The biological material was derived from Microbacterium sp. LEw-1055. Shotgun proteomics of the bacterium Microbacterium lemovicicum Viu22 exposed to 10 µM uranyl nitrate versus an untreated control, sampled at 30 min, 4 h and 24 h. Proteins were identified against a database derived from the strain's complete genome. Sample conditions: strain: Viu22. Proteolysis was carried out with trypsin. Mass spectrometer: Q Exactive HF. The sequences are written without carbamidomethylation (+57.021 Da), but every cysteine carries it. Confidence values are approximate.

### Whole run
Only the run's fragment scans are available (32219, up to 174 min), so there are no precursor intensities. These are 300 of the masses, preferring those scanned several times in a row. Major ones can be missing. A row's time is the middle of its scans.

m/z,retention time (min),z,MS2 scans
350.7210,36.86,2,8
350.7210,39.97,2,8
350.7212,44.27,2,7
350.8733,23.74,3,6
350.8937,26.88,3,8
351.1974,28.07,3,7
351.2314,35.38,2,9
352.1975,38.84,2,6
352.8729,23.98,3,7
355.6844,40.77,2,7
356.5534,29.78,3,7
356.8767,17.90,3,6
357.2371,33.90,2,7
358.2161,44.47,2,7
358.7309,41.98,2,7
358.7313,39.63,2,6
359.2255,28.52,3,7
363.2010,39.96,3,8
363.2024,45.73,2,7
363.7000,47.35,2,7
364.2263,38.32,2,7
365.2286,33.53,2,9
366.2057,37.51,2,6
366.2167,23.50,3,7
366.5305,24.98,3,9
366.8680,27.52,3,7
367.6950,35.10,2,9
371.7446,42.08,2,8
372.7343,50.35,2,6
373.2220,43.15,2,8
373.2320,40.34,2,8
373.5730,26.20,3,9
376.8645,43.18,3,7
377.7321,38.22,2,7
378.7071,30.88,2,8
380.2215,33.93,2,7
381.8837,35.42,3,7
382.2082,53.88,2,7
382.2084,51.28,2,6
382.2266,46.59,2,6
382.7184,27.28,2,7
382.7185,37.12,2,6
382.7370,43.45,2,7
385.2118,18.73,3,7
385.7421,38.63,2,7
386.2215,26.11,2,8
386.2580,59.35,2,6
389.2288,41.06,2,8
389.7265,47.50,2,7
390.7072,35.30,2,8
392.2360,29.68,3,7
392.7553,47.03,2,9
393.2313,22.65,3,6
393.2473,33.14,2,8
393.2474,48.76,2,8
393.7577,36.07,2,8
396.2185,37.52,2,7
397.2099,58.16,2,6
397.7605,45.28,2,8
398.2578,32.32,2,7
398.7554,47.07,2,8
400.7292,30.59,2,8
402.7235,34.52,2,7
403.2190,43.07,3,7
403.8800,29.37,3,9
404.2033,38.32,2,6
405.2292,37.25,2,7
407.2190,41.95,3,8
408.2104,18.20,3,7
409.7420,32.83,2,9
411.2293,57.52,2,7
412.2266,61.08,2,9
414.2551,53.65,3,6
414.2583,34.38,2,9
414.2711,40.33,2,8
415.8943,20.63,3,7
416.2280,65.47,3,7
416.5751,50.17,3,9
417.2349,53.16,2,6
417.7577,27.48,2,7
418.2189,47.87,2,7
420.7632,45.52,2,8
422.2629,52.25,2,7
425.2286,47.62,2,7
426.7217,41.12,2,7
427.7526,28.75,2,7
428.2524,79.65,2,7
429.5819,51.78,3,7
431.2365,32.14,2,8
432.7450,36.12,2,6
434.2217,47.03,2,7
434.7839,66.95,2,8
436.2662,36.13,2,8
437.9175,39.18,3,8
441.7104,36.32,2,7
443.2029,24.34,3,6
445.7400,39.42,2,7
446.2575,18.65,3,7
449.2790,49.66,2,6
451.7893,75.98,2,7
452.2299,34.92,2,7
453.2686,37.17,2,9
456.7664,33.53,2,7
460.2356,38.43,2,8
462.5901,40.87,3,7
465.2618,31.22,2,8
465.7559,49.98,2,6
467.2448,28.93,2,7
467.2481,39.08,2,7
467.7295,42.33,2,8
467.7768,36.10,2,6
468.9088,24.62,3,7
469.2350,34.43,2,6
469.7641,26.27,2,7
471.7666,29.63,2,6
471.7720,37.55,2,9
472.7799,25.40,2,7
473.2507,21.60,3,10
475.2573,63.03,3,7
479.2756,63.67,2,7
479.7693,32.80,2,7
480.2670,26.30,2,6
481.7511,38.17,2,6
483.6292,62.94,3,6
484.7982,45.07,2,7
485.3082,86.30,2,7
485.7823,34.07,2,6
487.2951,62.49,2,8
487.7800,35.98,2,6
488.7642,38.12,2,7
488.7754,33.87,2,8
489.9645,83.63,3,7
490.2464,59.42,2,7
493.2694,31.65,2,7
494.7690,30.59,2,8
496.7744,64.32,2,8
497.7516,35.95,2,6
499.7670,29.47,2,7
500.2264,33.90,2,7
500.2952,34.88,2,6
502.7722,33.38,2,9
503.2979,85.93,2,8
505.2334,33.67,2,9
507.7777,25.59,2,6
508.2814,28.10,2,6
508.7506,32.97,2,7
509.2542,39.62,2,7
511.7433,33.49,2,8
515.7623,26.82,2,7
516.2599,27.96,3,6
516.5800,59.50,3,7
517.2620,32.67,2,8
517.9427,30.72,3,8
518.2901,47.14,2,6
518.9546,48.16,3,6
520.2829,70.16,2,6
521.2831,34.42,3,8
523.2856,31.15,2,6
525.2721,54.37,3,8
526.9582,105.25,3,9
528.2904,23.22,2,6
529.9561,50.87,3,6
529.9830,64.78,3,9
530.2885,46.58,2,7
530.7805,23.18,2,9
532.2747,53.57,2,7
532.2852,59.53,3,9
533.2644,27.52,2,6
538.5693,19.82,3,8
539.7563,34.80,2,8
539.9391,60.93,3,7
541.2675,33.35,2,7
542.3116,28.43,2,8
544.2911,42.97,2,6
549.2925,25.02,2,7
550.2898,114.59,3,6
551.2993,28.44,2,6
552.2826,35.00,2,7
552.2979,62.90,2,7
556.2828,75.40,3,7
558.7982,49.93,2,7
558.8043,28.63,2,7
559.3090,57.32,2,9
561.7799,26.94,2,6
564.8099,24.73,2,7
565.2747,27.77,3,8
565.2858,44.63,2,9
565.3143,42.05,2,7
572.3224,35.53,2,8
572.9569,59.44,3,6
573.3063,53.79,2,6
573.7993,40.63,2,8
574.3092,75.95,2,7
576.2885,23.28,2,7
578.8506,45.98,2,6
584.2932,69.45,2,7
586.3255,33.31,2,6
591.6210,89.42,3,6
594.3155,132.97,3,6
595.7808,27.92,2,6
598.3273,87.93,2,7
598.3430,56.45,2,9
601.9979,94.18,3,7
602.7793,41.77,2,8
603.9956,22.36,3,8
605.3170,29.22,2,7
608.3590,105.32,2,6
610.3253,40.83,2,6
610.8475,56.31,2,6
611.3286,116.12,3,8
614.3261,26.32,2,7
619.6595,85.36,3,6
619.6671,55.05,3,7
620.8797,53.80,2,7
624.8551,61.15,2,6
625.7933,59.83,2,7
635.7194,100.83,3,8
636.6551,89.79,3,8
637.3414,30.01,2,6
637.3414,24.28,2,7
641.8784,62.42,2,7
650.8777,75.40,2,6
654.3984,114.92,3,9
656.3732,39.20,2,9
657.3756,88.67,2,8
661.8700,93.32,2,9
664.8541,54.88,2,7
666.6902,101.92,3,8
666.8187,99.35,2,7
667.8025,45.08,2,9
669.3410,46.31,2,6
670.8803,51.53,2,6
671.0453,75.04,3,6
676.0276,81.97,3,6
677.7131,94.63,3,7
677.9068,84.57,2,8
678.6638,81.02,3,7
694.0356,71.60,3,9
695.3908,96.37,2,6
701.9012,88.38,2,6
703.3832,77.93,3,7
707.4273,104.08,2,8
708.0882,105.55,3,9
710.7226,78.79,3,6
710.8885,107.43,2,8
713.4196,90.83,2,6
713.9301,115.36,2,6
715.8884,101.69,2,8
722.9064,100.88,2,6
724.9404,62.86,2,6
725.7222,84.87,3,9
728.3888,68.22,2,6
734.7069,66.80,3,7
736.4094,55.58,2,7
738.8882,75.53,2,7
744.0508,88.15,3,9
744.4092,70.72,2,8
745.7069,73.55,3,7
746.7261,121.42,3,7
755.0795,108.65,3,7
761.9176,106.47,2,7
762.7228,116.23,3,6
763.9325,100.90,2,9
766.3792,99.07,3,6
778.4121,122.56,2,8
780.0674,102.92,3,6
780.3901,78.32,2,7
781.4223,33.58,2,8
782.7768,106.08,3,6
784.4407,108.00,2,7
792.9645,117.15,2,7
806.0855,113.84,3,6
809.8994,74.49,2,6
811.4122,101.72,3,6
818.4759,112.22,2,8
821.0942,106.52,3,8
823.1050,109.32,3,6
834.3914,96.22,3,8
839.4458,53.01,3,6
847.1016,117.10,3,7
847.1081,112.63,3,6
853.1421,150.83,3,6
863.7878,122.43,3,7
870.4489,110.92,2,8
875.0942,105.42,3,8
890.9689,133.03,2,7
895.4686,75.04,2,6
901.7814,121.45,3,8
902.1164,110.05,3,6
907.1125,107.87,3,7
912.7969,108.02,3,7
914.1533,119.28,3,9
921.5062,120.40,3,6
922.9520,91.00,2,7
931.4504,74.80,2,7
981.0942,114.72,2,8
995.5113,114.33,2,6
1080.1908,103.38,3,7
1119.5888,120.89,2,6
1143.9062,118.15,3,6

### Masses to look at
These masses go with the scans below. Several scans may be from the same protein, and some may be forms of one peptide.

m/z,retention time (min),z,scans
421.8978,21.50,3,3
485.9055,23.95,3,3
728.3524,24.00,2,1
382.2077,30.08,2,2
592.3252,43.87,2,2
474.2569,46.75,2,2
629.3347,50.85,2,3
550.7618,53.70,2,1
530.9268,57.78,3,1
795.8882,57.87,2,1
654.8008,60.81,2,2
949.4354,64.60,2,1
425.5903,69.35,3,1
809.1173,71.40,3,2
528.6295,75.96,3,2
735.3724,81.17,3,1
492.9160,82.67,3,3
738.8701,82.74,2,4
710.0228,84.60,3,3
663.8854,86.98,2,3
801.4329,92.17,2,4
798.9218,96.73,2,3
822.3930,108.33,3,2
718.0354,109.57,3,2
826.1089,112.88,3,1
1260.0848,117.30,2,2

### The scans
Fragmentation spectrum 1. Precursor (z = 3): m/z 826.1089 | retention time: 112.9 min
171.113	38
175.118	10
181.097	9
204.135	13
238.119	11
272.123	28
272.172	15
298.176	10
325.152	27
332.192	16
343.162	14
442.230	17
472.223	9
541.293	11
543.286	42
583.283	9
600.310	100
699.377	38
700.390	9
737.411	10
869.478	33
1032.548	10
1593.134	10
Assignment: VAVDGVTLTVPTGSFYGLVGPNGAGK
Chance of being right: 90%
Competing matches: n/a
Peak assignments: 204.14 y2, 332.19 y4, 543.29 y6, 600.31 y7, 699.38 y8, 869.48 y10, 1032.55 y11, 171.11 b2, 442.23 b5, 541.29 b6, 583.28 y7-NH3, 737.41 b8-H2O, 272.12 int VDG, 298.18 int TVP, 343.16 int AVDG

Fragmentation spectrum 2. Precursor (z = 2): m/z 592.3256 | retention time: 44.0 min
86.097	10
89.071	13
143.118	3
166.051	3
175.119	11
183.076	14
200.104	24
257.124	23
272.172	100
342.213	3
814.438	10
Assignment: AQGIGATVVDPR
Chance of being right: 90%
Competing matches: n/a
Peak assignments: 175.12 y1, 272.17 y2, 814.44 y8, 200.10 b2, 257.12 b3, 183.08 b2-NH3, 86.10 Imm-L/I

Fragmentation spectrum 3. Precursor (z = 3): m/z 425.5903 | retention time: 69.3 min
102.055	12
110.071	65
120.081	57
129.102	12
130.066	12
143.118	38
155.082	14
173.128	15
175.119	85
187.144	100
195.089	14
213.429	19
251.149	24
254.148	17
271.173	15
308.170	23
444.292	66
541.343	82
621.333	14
Assignment: LHGIAELPGVLR
Chance of being right: 99%
Competing matches: n/a
Peak assignments: 175.12 y1, 444.29 y4, 541.34 y5, 271.17 y5++, 251.15 b2, 308.17 b3, 621.33 b6, 155.08 int PG, 195.09 int HG, 254.15 int PGV, 102.06 Imm-E, 110.07 Imm-H

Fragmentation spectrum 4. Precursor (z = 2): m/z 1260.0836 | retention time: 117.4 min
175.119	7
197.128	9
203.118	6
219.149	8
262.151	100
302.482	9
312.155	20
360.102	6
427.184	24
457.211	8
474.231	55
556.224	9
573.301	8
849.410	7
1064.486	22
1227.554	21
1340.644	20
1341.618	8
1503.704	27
Assignment: FVDPVDDEVYLYSQFEVPDSR
Chance of being right: 90%
Competing matches: n/a
Peak assignments: 175.12 y1, 262.15 y2, 474.23 y4, 573.30 y5, 849.41 y7, 1064.49 y9, 1227.55 y10, 1340.64 y11, 1503.70 y12, 457.21 y4-NH3, 219.15 a2, 197.13 int PV, 312.16 int VDP, 360.10 int DDE, 427.18 int DPVD, 556.22 int PVDDE

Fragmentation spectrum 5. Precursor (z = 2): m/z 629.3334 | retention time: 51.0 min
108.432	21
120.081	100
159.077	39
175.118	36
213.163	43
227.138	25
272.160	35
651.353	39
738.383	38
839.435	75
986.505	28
Assignment: TGLFTSPHLER
Chance of being right: 99%
Competing matches: n/a
Source protein: tetrahydrofolate synthase (RSA3_01850, A0A147FBW2, Microbacterium testaceum)
Peak assignments: 175.12 y1, 651.35 y5, 738.38 y6, 839.44 y7, 986.51 y8, 159.08 b2, 272.16 b3, 120.08 Imm-F

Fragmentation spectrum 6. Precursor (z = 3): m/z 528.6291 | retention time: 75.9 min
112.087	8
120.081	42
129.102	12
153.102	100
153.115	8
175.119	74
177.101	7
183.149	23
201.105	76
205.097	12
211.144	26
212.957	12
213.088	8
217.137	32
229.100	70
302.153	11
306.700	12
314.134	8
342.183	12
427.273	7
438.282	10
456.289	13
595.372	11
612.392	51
Assignment: IPMIGFTPDPAIRR
Chance of being right: 90%
Competing matches: n/a
Peak assignments: 175.12 y1, 612.39 y5, 306.70 y5++, 211.14 b2, 342.18 b3, 427.27 y3-NH3, 595.37 y5-NH3, 183.15 a2, 177.10 int GF-CO, 201.11 int PM-CO, 205.10 int GF, 213.09 int PD, 229.10 int PM, 302.15 int MIG, 314.13 int TPD, 438.28 int PAIR, 112.09 Imm-R-NH3, 120.08 Imm-F

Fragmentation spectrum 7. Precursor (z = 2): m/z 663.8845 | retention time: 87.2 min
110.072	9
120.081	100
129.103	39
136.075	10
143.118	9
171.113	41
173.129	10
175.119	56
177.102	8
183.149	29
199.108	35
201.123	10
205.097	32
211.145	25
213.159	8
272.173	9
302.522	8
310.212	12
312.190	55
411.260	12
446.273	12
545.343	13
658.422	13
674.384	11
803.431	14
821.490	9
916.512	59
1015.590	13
Assignment: TPLVLEVVATER
Chance of being right: 99%
Competing matches: n/a
Peak assignments: 175.12 y1, 674.38 y6, 803.43 y7, 916.51 y8, 199.11 b2, 312.19 b3, 411.26 b4, 171.11 a2, 183.15 int PL-CO, 211.15 int PL, 213.16 int LV, 310.21 int PLV
Looks chimeric with: FGADDYLVLSAR (2+), giving 205.10 b2, 446.27 y4, 545.34 y5, 658.42 y6, 821.49 y7

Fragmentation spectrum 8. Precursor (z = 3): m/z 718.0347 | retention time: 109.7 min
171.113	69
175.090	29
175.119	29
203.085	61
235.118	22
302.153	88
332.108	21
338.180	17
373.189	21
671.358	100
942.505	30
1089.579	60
Assignment: AVMAVFDDTLFTAVPHVYR
Chance of being right: 90%
Competing matches: n/a
Peak assignments: 175.12 y1, 338.18 y2, 671.36 y5, 942.51 y8, 1089.58 y9, 171.11 b2, 302.15 b3, 373.19 b4, 175.09 int MA-CO, 203.09 int MA, 235.12 int PH, 332.11 int DDT

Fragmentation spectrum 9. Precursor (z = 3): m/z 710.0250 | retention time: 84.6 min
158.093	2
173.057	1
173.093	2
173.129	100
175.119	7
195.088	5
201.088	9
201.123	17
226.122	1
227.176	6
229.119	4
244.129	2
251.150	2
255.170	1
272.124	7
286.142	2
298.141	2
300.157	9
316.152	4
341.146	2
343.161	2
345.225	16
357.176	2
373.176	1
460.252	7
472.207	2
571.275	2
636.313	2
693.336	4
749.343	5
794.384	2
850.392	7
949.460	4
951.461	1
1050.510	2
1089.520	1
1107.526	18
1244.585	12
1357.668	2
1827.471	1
Assignment: SLDGVAEVIHGTVTSSDDLGR
Chance of being right: 99%
Competing matches: n/a
Peak assignments: 175.12 y1, 345.23 y3, 460.25 y4, 749.34 y7, 850.39 y8, 949.46 y9, 1050.51 y10, 1107.53 y11, 1244.59 y12, 1357.67 y13, 201.12 b2, 316.15 b3, 373.18 b4, 158.09 y1-NH3, 1089.52 y11-H2O, 298.14 b3-H2O, 173.13 a2, 173.06 int DG, 173.09 int AE-CO, 195.09 int HG, 201.09 int AE, 229.12 int LD, 251.15 int IH, 272.12 int DGV, 286.14 int LDG, 300.16 int VAE, 343.16 int DGVA, 357.18 int GVAE

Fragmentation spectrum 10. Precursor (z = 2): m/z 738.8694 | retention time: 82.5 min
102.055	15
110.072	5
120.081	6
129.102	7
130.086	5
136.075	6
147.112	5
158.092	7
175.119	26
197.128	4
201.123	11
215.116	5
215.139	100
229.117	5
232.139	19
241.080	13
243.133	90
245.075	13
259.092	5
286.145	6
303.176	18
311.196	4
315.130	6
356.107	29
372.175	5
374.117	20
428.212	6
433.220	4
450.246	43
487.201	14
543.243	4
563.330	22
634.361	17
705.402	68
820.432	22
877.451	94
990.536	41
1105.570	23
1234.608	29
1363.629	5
Assignment: IEEDLGDAAIFAGR
Chance of being right: 99%
Competing matches: n/a
Peak assignments: 175.12 y1, 232.14 y2, 303.18 y3, 450.25 y4, 563.33 y5, 634.36 y6, 705.40 y7, 820.43 y8, 877.45 y9, 990.54 y10, 1105.57 y11, 1234.61 y12, 1363.63 y13, 243.13 b2, 372.18 b3, 487.20 b4, 158.09 y1-NH3, 215.12 y2-NH3, 286.15 y3-NH3, 433.22 y4-NH3, 215.14 a2, 201.12 int DL-CO, 229.12 int DL, 241.08 int EE-H2O, 245.08 int ED, 259.09 int EE, 315.13 int GDAA, 356.11 int EED-H2O, 374.12 int EED, 102.06 Imm-E, 120.08 Imm-F

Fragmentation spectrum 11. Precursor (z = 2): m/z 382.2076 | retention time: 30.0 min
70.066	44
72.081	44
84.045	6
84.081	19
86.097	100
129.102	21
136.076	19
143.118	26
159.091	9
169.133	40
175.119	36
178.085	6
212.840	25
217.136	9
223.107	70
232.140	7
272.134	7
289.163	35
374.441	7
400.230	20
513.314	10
Assignment: SYLPAGR
Chance of being right: 98%
Competing matches: n/a
Source protein: Malto-oligosyltrehalose synthase (treY, A0A2T7WHP6, Microbacterium testaceum)
Peak assignments: 175.12 y1, 232.14 y2, 400.23 y4, 513.31 y5, 223.11 a2, 70.07 Imm-P, 86.10 Imm-L/I, 136.08 Imm-Y

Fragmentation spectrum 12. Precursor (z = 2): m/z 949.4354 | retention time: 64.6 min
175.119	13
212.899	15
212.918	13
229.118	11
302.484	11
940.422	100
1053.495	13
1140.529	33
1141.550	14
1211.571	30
Assignment: LDEGGSQASLPAMSSYER
Chance of being right: 90%
Competing matches: n/a
Peak assignments: 175.12 y1, 940.42 y8, 1053.50 y9, 1140.53 y10, 1211.57 y11, 229.12 b2

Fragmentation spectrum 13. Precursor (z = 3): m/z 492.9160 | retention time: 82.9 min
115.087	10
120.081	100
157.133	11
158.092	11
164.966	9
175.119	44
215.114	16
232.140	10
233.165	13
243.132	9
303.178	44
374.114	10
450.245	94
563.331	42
Same neutral mass as scan 10, in a different charge state and at about the same time. Shared peaks include that scan's b2, y1, y2, y3, y4 and y5.
Assignment: IEEDLGDAAIFAGR
Chance of being right: 90%
Competing matches: n/a
Peak assignments: 175.12 y1, 232.14 y2, 303.18 y3, 450.25 y4, 563.33 y5, 243.13 b2, 158.09 y1-NH3, 215.11 y2-NH3, 120.08 Imm-F

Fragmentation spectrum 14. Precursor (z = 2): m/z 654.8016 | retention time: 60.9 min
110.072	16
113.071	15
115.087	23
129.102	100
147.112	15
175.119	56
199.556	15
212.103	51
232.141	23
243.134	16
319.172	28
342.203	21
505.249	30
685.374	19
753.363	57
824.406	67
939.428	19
Assignment: TGPNDATFWSGR
Chance of being right: 99%
Competing matches: n/a
Peak assignments: 175.12 y1, 232.14 y2, 319.17 y3, 505.25 y4, 753.36 y6, 824.41 y7, 939.43 y8, 212.10 int PN

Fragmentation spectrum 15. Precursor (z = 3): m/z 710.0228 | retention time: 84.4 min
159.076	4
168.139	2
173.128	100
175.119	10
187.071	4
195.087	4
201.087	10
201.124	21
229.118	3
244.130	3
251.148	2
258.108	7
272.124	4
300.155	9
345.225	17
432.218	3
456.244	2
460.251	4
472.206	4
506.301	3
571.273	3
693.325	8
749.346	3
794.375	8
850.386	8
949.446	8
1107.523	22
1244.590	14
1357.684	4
Same precursor as scan 9 and at about the same time. Recurring here: scan 9's y3, y4, y7, y8, y9, y11, y12 and y13.
Assignment: SLDGVAEVIHGTVTSSDDLGR
Chance of being right: 99%
Competing matches: n/a
Peak assignments: 175.12 y1, 345.23 y3, 460.25 y4, 749.35 y7, 850.39 y8, 949.45 y9, 1107.52 y11, 1244.59 y12, 1357.68 y13, 201.12 b2, 173.13 a2, 159.08 int GT, 195.09 int HG, 201.09 int AE, 229.12 int LD, 251.15 int IH, 272.12 int DGV, 300.16 int VAE

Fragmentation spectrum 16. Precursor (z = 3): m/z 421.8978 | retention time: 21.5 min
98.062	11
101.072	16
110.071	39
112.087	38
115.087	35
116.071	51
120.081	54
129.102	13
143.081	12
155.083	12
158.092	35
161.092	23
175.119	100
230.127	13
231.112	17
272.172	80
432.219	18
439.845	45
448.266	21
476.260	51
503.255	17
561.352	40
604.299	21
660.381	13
Assignment: VRGYIATAQER
Chance of being right: 99%
Competing matches: n/a
Peak assignments: 175.12 y1, 432.22 y3, 503.26 y4, 604.30 y5, 476.26 b4, 660.38 b6, 158.09 y1-NH3, 120.08 b2-NH3++, 448.27 a4, 101.07 Imm-Q, 112.09 Imm-R-NH3

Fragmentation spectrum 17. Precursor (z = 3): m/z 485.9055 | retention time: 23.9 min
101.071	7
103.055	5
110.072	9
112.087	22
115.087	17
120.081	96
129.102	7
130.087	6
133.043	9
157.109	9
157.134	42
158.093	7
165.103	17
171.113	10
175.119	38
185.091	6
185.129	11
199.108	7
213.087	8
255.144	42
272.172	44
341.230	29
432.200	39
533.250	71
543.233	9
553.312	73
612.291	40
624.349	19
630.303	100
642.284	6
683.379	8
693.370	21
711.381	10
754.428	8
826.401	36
Assignment: ALRPDASDPTCPR
Chance of being right: 99%
Competing matches: n/a
Peak assignments: 175.12 y1, 272.17 y2, 432.20 y3, 533.25 y4, 630.30 y5, 185.13 b2, 341.23 b3, 553.31 b5, 624.35 b6, 711.38 b7, 826.40 b8, 157.11 y1-H2O, 158.09 y1-NH3, 255.14 y2-NH3, 612.29 y5-H2O, 693.37 b7-H2O, 157.13 a2, 171.11 int PT-CO, 185.09 int PD-CO, 199.11 int PT, 213.09 int PD, 112.09 Imm-R-NH3, 133.04 Imm-C(cam)

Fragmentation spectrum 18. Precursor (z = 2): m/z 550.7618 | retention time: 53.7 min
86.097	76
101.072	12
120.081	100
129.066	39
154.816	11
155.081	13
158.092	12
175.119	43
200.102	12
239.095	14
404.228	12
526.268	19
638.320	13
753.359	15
Assignment: AGAFDSFGATR at M+1
Chance of being right: 99%
Competing matches: n/a
Peak assignments: 175.12 y1, 404.23 y4, 638.32 y6, 753.36 y7, 129.07 b2, 200.10 b3, 158.09 y1-NH3, 101.07 a2, 120.08 Imm-F

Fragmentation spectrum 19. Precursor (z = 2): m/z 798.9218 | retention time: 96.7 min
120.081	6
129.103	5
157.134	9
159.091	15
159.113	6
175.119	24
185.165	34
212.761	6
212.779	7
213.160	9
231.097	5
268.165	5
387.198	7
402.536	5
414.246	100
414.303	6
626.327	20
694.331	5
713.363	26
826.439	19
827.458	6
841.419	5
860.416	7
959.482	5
Assignment: LVGSWDLLSPDPAAR
Chance of being right: 90%
Competing matches: n/a
Peak assignments: 175.12 y1, 414.25 y4, 626.33 y6, 713.36 y7, 826.44 y8, 213.16 b2, 185.17 a2, 159.09 Imm-W

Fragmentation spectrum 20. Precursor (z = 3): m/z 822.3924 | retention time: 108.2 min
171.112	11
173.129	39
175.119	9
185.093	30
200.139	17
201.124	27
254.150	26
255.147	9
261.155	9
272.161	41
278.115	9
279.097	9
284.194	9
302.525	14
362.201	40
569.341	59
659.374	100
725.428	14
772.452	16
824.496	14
Assignment: SLAAACDEFEAYDSLPGVPSLPR
Chance of being right: 60%
Competing matches: something else 40%
Peak assignments: 175.12 y1, 569.34 y5, 725.43 y7, 201.12 b2, 272.16 b3, 255.15 y2-NH3, 254.15 b3-H2O, 173.13 a2, 185.09 int PS, 279.10 int YD

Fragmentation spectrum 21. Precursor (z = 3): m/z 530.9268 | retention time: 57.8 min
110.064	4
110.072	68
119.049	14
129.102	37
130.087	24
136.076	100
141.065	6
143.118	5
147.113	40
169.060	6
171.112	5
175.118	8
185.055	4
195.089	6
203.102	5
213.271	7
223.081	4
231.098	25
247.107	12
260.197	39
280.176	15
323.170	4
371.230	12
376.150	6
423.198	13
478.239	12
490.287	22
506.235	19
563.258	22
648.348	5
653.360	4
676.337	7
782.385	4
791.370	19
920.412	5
Assignment: EGSLHGIDEYTELK
Chance of being right: 90%
Competing matches: n/a
Peak assignments: 147.11 y1, 260.20 y2, 490.29 y4, 129.10 y1-H2O, 130.09 y1-NH3, 371.23 y3-H2O, 169.06 b2-H2O, 506.24 b5-H2O, 563.26 b6-H2O, 676.34 b7-H2O, 791.37 b8-H2O, 920.41 b9-H2O, 143.12 int GI-CO, 171.11 int GI, 195.09 int HG, 203.10 int TE-CO, 231.10 int TE, 423.20 int HGID, 110.07 Imm-H, 136.08 Imm-Y

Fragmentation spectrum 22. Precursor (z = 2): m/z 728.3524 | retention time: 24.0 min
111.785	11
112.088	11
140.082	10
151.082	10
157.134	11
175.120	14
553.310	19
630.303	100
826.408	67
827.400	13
Same neutral mass as scan 17, in a different charge state and at about the same time. Shared peaks include that scan's b5, b8, y1 and y5.
Assignment: ALRPDASDPTCPR
Chance of being right: 90%
Competing matches: n/a
Peak assignments: 175.12 y1, 630.30 y5, 553.31 b5, 826.41 b8, 157.13 a2, 112.09 Imm-R-NH3

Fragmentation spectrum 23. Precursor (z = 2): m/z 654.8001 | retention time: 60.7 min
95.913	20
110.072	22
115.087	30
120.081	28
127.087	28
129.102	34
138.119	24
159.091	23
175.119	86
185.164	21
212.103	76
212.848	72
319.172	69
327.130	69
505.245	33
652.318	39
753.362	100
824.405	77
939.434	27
Same precursor as scan 14 and at about the same time. Shared peaks include that scan's y1, y3, y4, y6, y7 and y8.
Assignment: TGPNDATFWSGR
Chance of being right: 99%
Competing matches: n/a
Peak assignments: 175.12 y1, 319.17 y3, 505.25 y4, 652.32 y5, 753.36 y6, 824.41 y7, 939.43 y8, 212.10 int PN, 327.13 int PND, 120.08 Imm-F, 159.09 Imm-W

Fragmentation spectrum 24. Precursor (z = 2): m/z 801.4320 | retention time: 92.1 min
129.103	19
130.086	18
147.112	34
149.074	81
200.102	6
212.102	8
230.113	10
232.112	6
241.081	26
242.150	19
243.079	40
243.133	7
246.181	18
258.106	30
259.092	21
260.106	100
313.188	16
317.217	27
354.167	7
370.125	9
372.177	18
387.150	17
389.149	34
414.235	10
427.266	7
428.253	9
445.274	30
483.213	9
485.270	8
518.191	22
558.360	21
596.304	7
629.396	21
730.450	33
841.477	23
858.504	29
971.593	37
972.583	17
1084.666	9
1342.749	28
Assignment: MQEELLQTAIQAVK
Chance of being right: 99%
Competing matches: n/a
Peak assignments: 147.11 y1, 246.18 y2, 317.22 y3, 445.27 y4, 558.36 y5, 629.40 y6, 730.45 y7, 858.50 y8, 971.59 y9, 1084.67 y10, 1342.75 y12, 260.11 b2, 389.15 b3, 518.19 b4, 129.10 y1-H2O, 130.09 y1-NH3, 427.27 y4-H2O, 428.25 y4-NH3, 841.48 y8-NH3, 243.08 b2-NH3, 232.11 a2, 200.10 int QA, 212.10 int QT-H2O, 230.11 int QT, 241.08 int EE-H2O, 242.15 int LQ, 243.13 int EL, 258.11 int QE, 259.09 int EE, 313.19 int AIQ, 354.17 int EEL-H2O, 372.18 int EEL, 387.15 int QEE, 414.24 int LQTA

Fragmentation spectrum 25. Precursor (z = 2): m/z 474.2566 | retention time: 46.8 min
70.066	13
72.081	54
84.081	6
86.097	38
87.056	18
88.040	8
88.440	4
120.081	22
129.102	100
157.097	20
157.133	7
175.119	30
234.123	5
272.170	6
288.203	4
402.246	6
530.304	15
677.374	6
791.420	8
Assignment: GVNFQNLR
Chance of being right: 99%
Competing matches: n/a
Peak assignments: 175.12 y1, 288.20 y2, 402.25 y3, 530.30 y4, 677.37 y5, 791.42 y6, 157.10 b2, 129.10 a2, 72.08 Imm-V, 86.10 Imm-L/I, 87.06 Imm-N, 120.08 Imm-F

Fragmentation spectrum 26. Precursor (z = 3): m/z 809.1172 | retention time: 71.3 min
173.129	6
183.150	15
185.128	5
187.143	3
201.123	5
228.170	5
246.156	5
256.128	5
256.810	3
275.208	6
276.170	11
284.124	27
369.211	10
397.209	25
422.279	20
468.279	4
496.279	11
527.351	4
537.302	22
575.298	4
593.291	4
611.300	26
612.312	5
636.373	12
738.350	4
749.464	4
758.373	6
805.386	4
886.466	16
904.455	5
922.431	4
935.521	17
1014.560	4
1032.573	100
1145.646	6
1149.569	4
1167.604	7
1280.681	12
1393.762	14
Assignment: KVTVVDHADTTLLPGELVDFKK
Chance of being right: 99%
Competing matches: n/a
Peak assignments: 275.21 y2, 422.28 y3, 537.30 y4, 636.37 y5, 749.46 y6, 935.52 y8, 1032.57 y9, 1145.65 y10, 228.17 b2, 527.35 b5, 1167.60 b11, 1280.68 b12, 1393.76 b13, 1014.56 y9-H2O, 575.30 b11-H2O++, 173.13 int VT-CO, 201.12 int VT, 276.17 int FK, 284.12 int PGE, 397.21 int LPGE, 496.28 int PGELV, 611.30 int PGELVD

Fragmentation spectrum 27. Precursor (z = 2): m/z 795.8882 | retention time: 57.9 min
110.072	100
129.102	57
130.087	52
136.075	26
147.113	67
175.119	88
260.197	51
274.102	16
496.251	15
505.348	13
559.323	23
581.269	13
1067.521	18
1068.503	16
Assignment: EGSLHGIDEYTELK
Chance of being right: 90%
Competing matches: n/a
Peak assignments: 147.11 y1, 260.20 y2, 1067.52 y9, 274.10 b3, 581.27 b6, 129.10 y1-H2O, 130.09 y1-NH3, 110.07 Imm-H, 136.08 Imm-Y

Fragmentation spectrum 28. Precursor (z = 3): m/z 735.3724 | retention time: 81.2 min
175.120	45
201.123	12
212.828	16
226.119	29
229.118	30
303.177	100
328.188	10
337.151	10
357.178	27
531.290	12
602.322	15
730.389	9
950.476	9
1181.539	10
Assignment: AGIDLVVEPQGSSGYQAIDQR at M+1
Chance of being right: 90%
Competing matches: n/a
Peak assignments: 175.12 y1, 303.18 y2, 531.29 y4, 602.32 y5, 730.39 y6, 950.48 y8, 1181.54 y11, 357.18 b4, 201.12 int ID-CO, 226.12 int PQ, 229.12 int ID, 328.19 int DLV

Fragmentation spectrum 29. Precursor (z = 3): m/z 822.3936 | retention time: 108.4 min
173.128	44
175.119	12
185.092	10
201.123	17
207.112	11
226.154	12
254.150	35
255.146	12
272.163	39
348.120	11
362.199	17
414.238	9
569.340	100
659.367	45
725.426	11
Assignment: SLAAACDEFEAYDSLPGVPSLPR
Chance of being right: 90%
Competing matches: n/a
Peak assignments: 175.12 y1, 569.34 y5, 725.43 y7, 201.12 b2, 272.16 b3, 414.24 b5, 255.15 y2-NH3, 254.15 b3-H2O, 173.13 a2, 185.09 int PS

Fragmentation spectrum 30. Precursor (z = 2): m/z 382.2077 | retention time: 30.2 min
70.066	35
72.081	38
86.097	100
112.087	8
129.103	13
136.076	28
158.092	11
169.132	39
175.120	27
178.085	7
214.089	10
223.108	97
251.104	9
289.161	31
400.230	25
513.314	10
The same precursor as scan 11 and at about the same time. Shared peaks include scan 11's y1, y4 and y5.
Assignment: SYLPAGR
Chance of being right: 95%
Competing matches: n/a
Source protein: Malto-oligosyltrehalose synthase (treY, A0A2T7WHP6, Microbacterium testaceum)
Peak assignments: 175.12 y1, 400.23 y4, 513.31 y5, 251.10 b2, 158.09 y1-NH3, 223.11 a2, 70.07 Imm-P, 86.10 Imm-L/I, 112.09 Imm-R-NH3, 136.08 Imm-Y

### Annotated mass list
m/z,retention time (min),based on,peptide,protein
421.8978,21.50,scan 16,VRGYIATAQER,-
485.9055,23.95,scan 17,ALRPDASDPTCPR,-
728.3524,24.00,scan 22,ALRPDASDPTCPR,-
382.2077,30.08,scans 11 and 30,SYLPAGR,treY
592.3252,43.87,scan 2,AQGIGATVVDPR,-
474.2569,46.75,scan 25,GVNFQNLR,-
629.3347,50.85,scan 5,TGLFTSPHLER,tetrahydrofolate synthase (A0A147FBW2)
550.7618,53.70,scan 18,AGAFDSFGATR at M+1,-
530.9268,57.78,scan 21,EGSLHGIDEYTELK,-
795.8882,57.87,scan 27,EGSLHGIDEYTELK,-
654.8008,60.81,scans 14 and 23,TGPNDATFWSGR,-
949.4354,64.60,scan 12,LDEGGSQASLPAMSSYER,-
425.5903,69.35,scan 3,LHGIAELPGVLR,-
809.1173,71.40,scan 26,KVTVVDHADTTLLPGELVDFKK,-
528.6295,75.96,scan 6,IPMIGFTPDPAIRR,-
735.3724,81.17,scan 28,AGIDLVVEPQGSSGYQAIDQR at M+1,-
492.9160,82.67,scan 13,IEEDLGDAAIFAGR,-
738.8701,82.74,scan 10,IEEDLGDAAIFAGR,-
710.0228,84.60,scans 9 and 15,SLDGVAEVIHGTVTSSDDLGR,-
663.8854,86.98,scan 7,TPLVLEVVATER,-
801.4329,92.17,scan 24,MQEELLQTAIQAVK,-
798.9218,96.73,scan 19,LVGSWDLLSPDPAAR,-
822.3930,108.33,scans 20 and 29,SLAAACDEFEAYDSLPGVPSLPR,-
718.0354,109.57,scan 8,AVMAVFDDTLFTAVPHVYR,-
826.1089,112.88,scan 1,VAVDGVTLTVPTGSFYGLVGPNGAGK,-
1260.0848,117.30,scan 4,FVDPVDDEVYLYSQFEVPDSR,-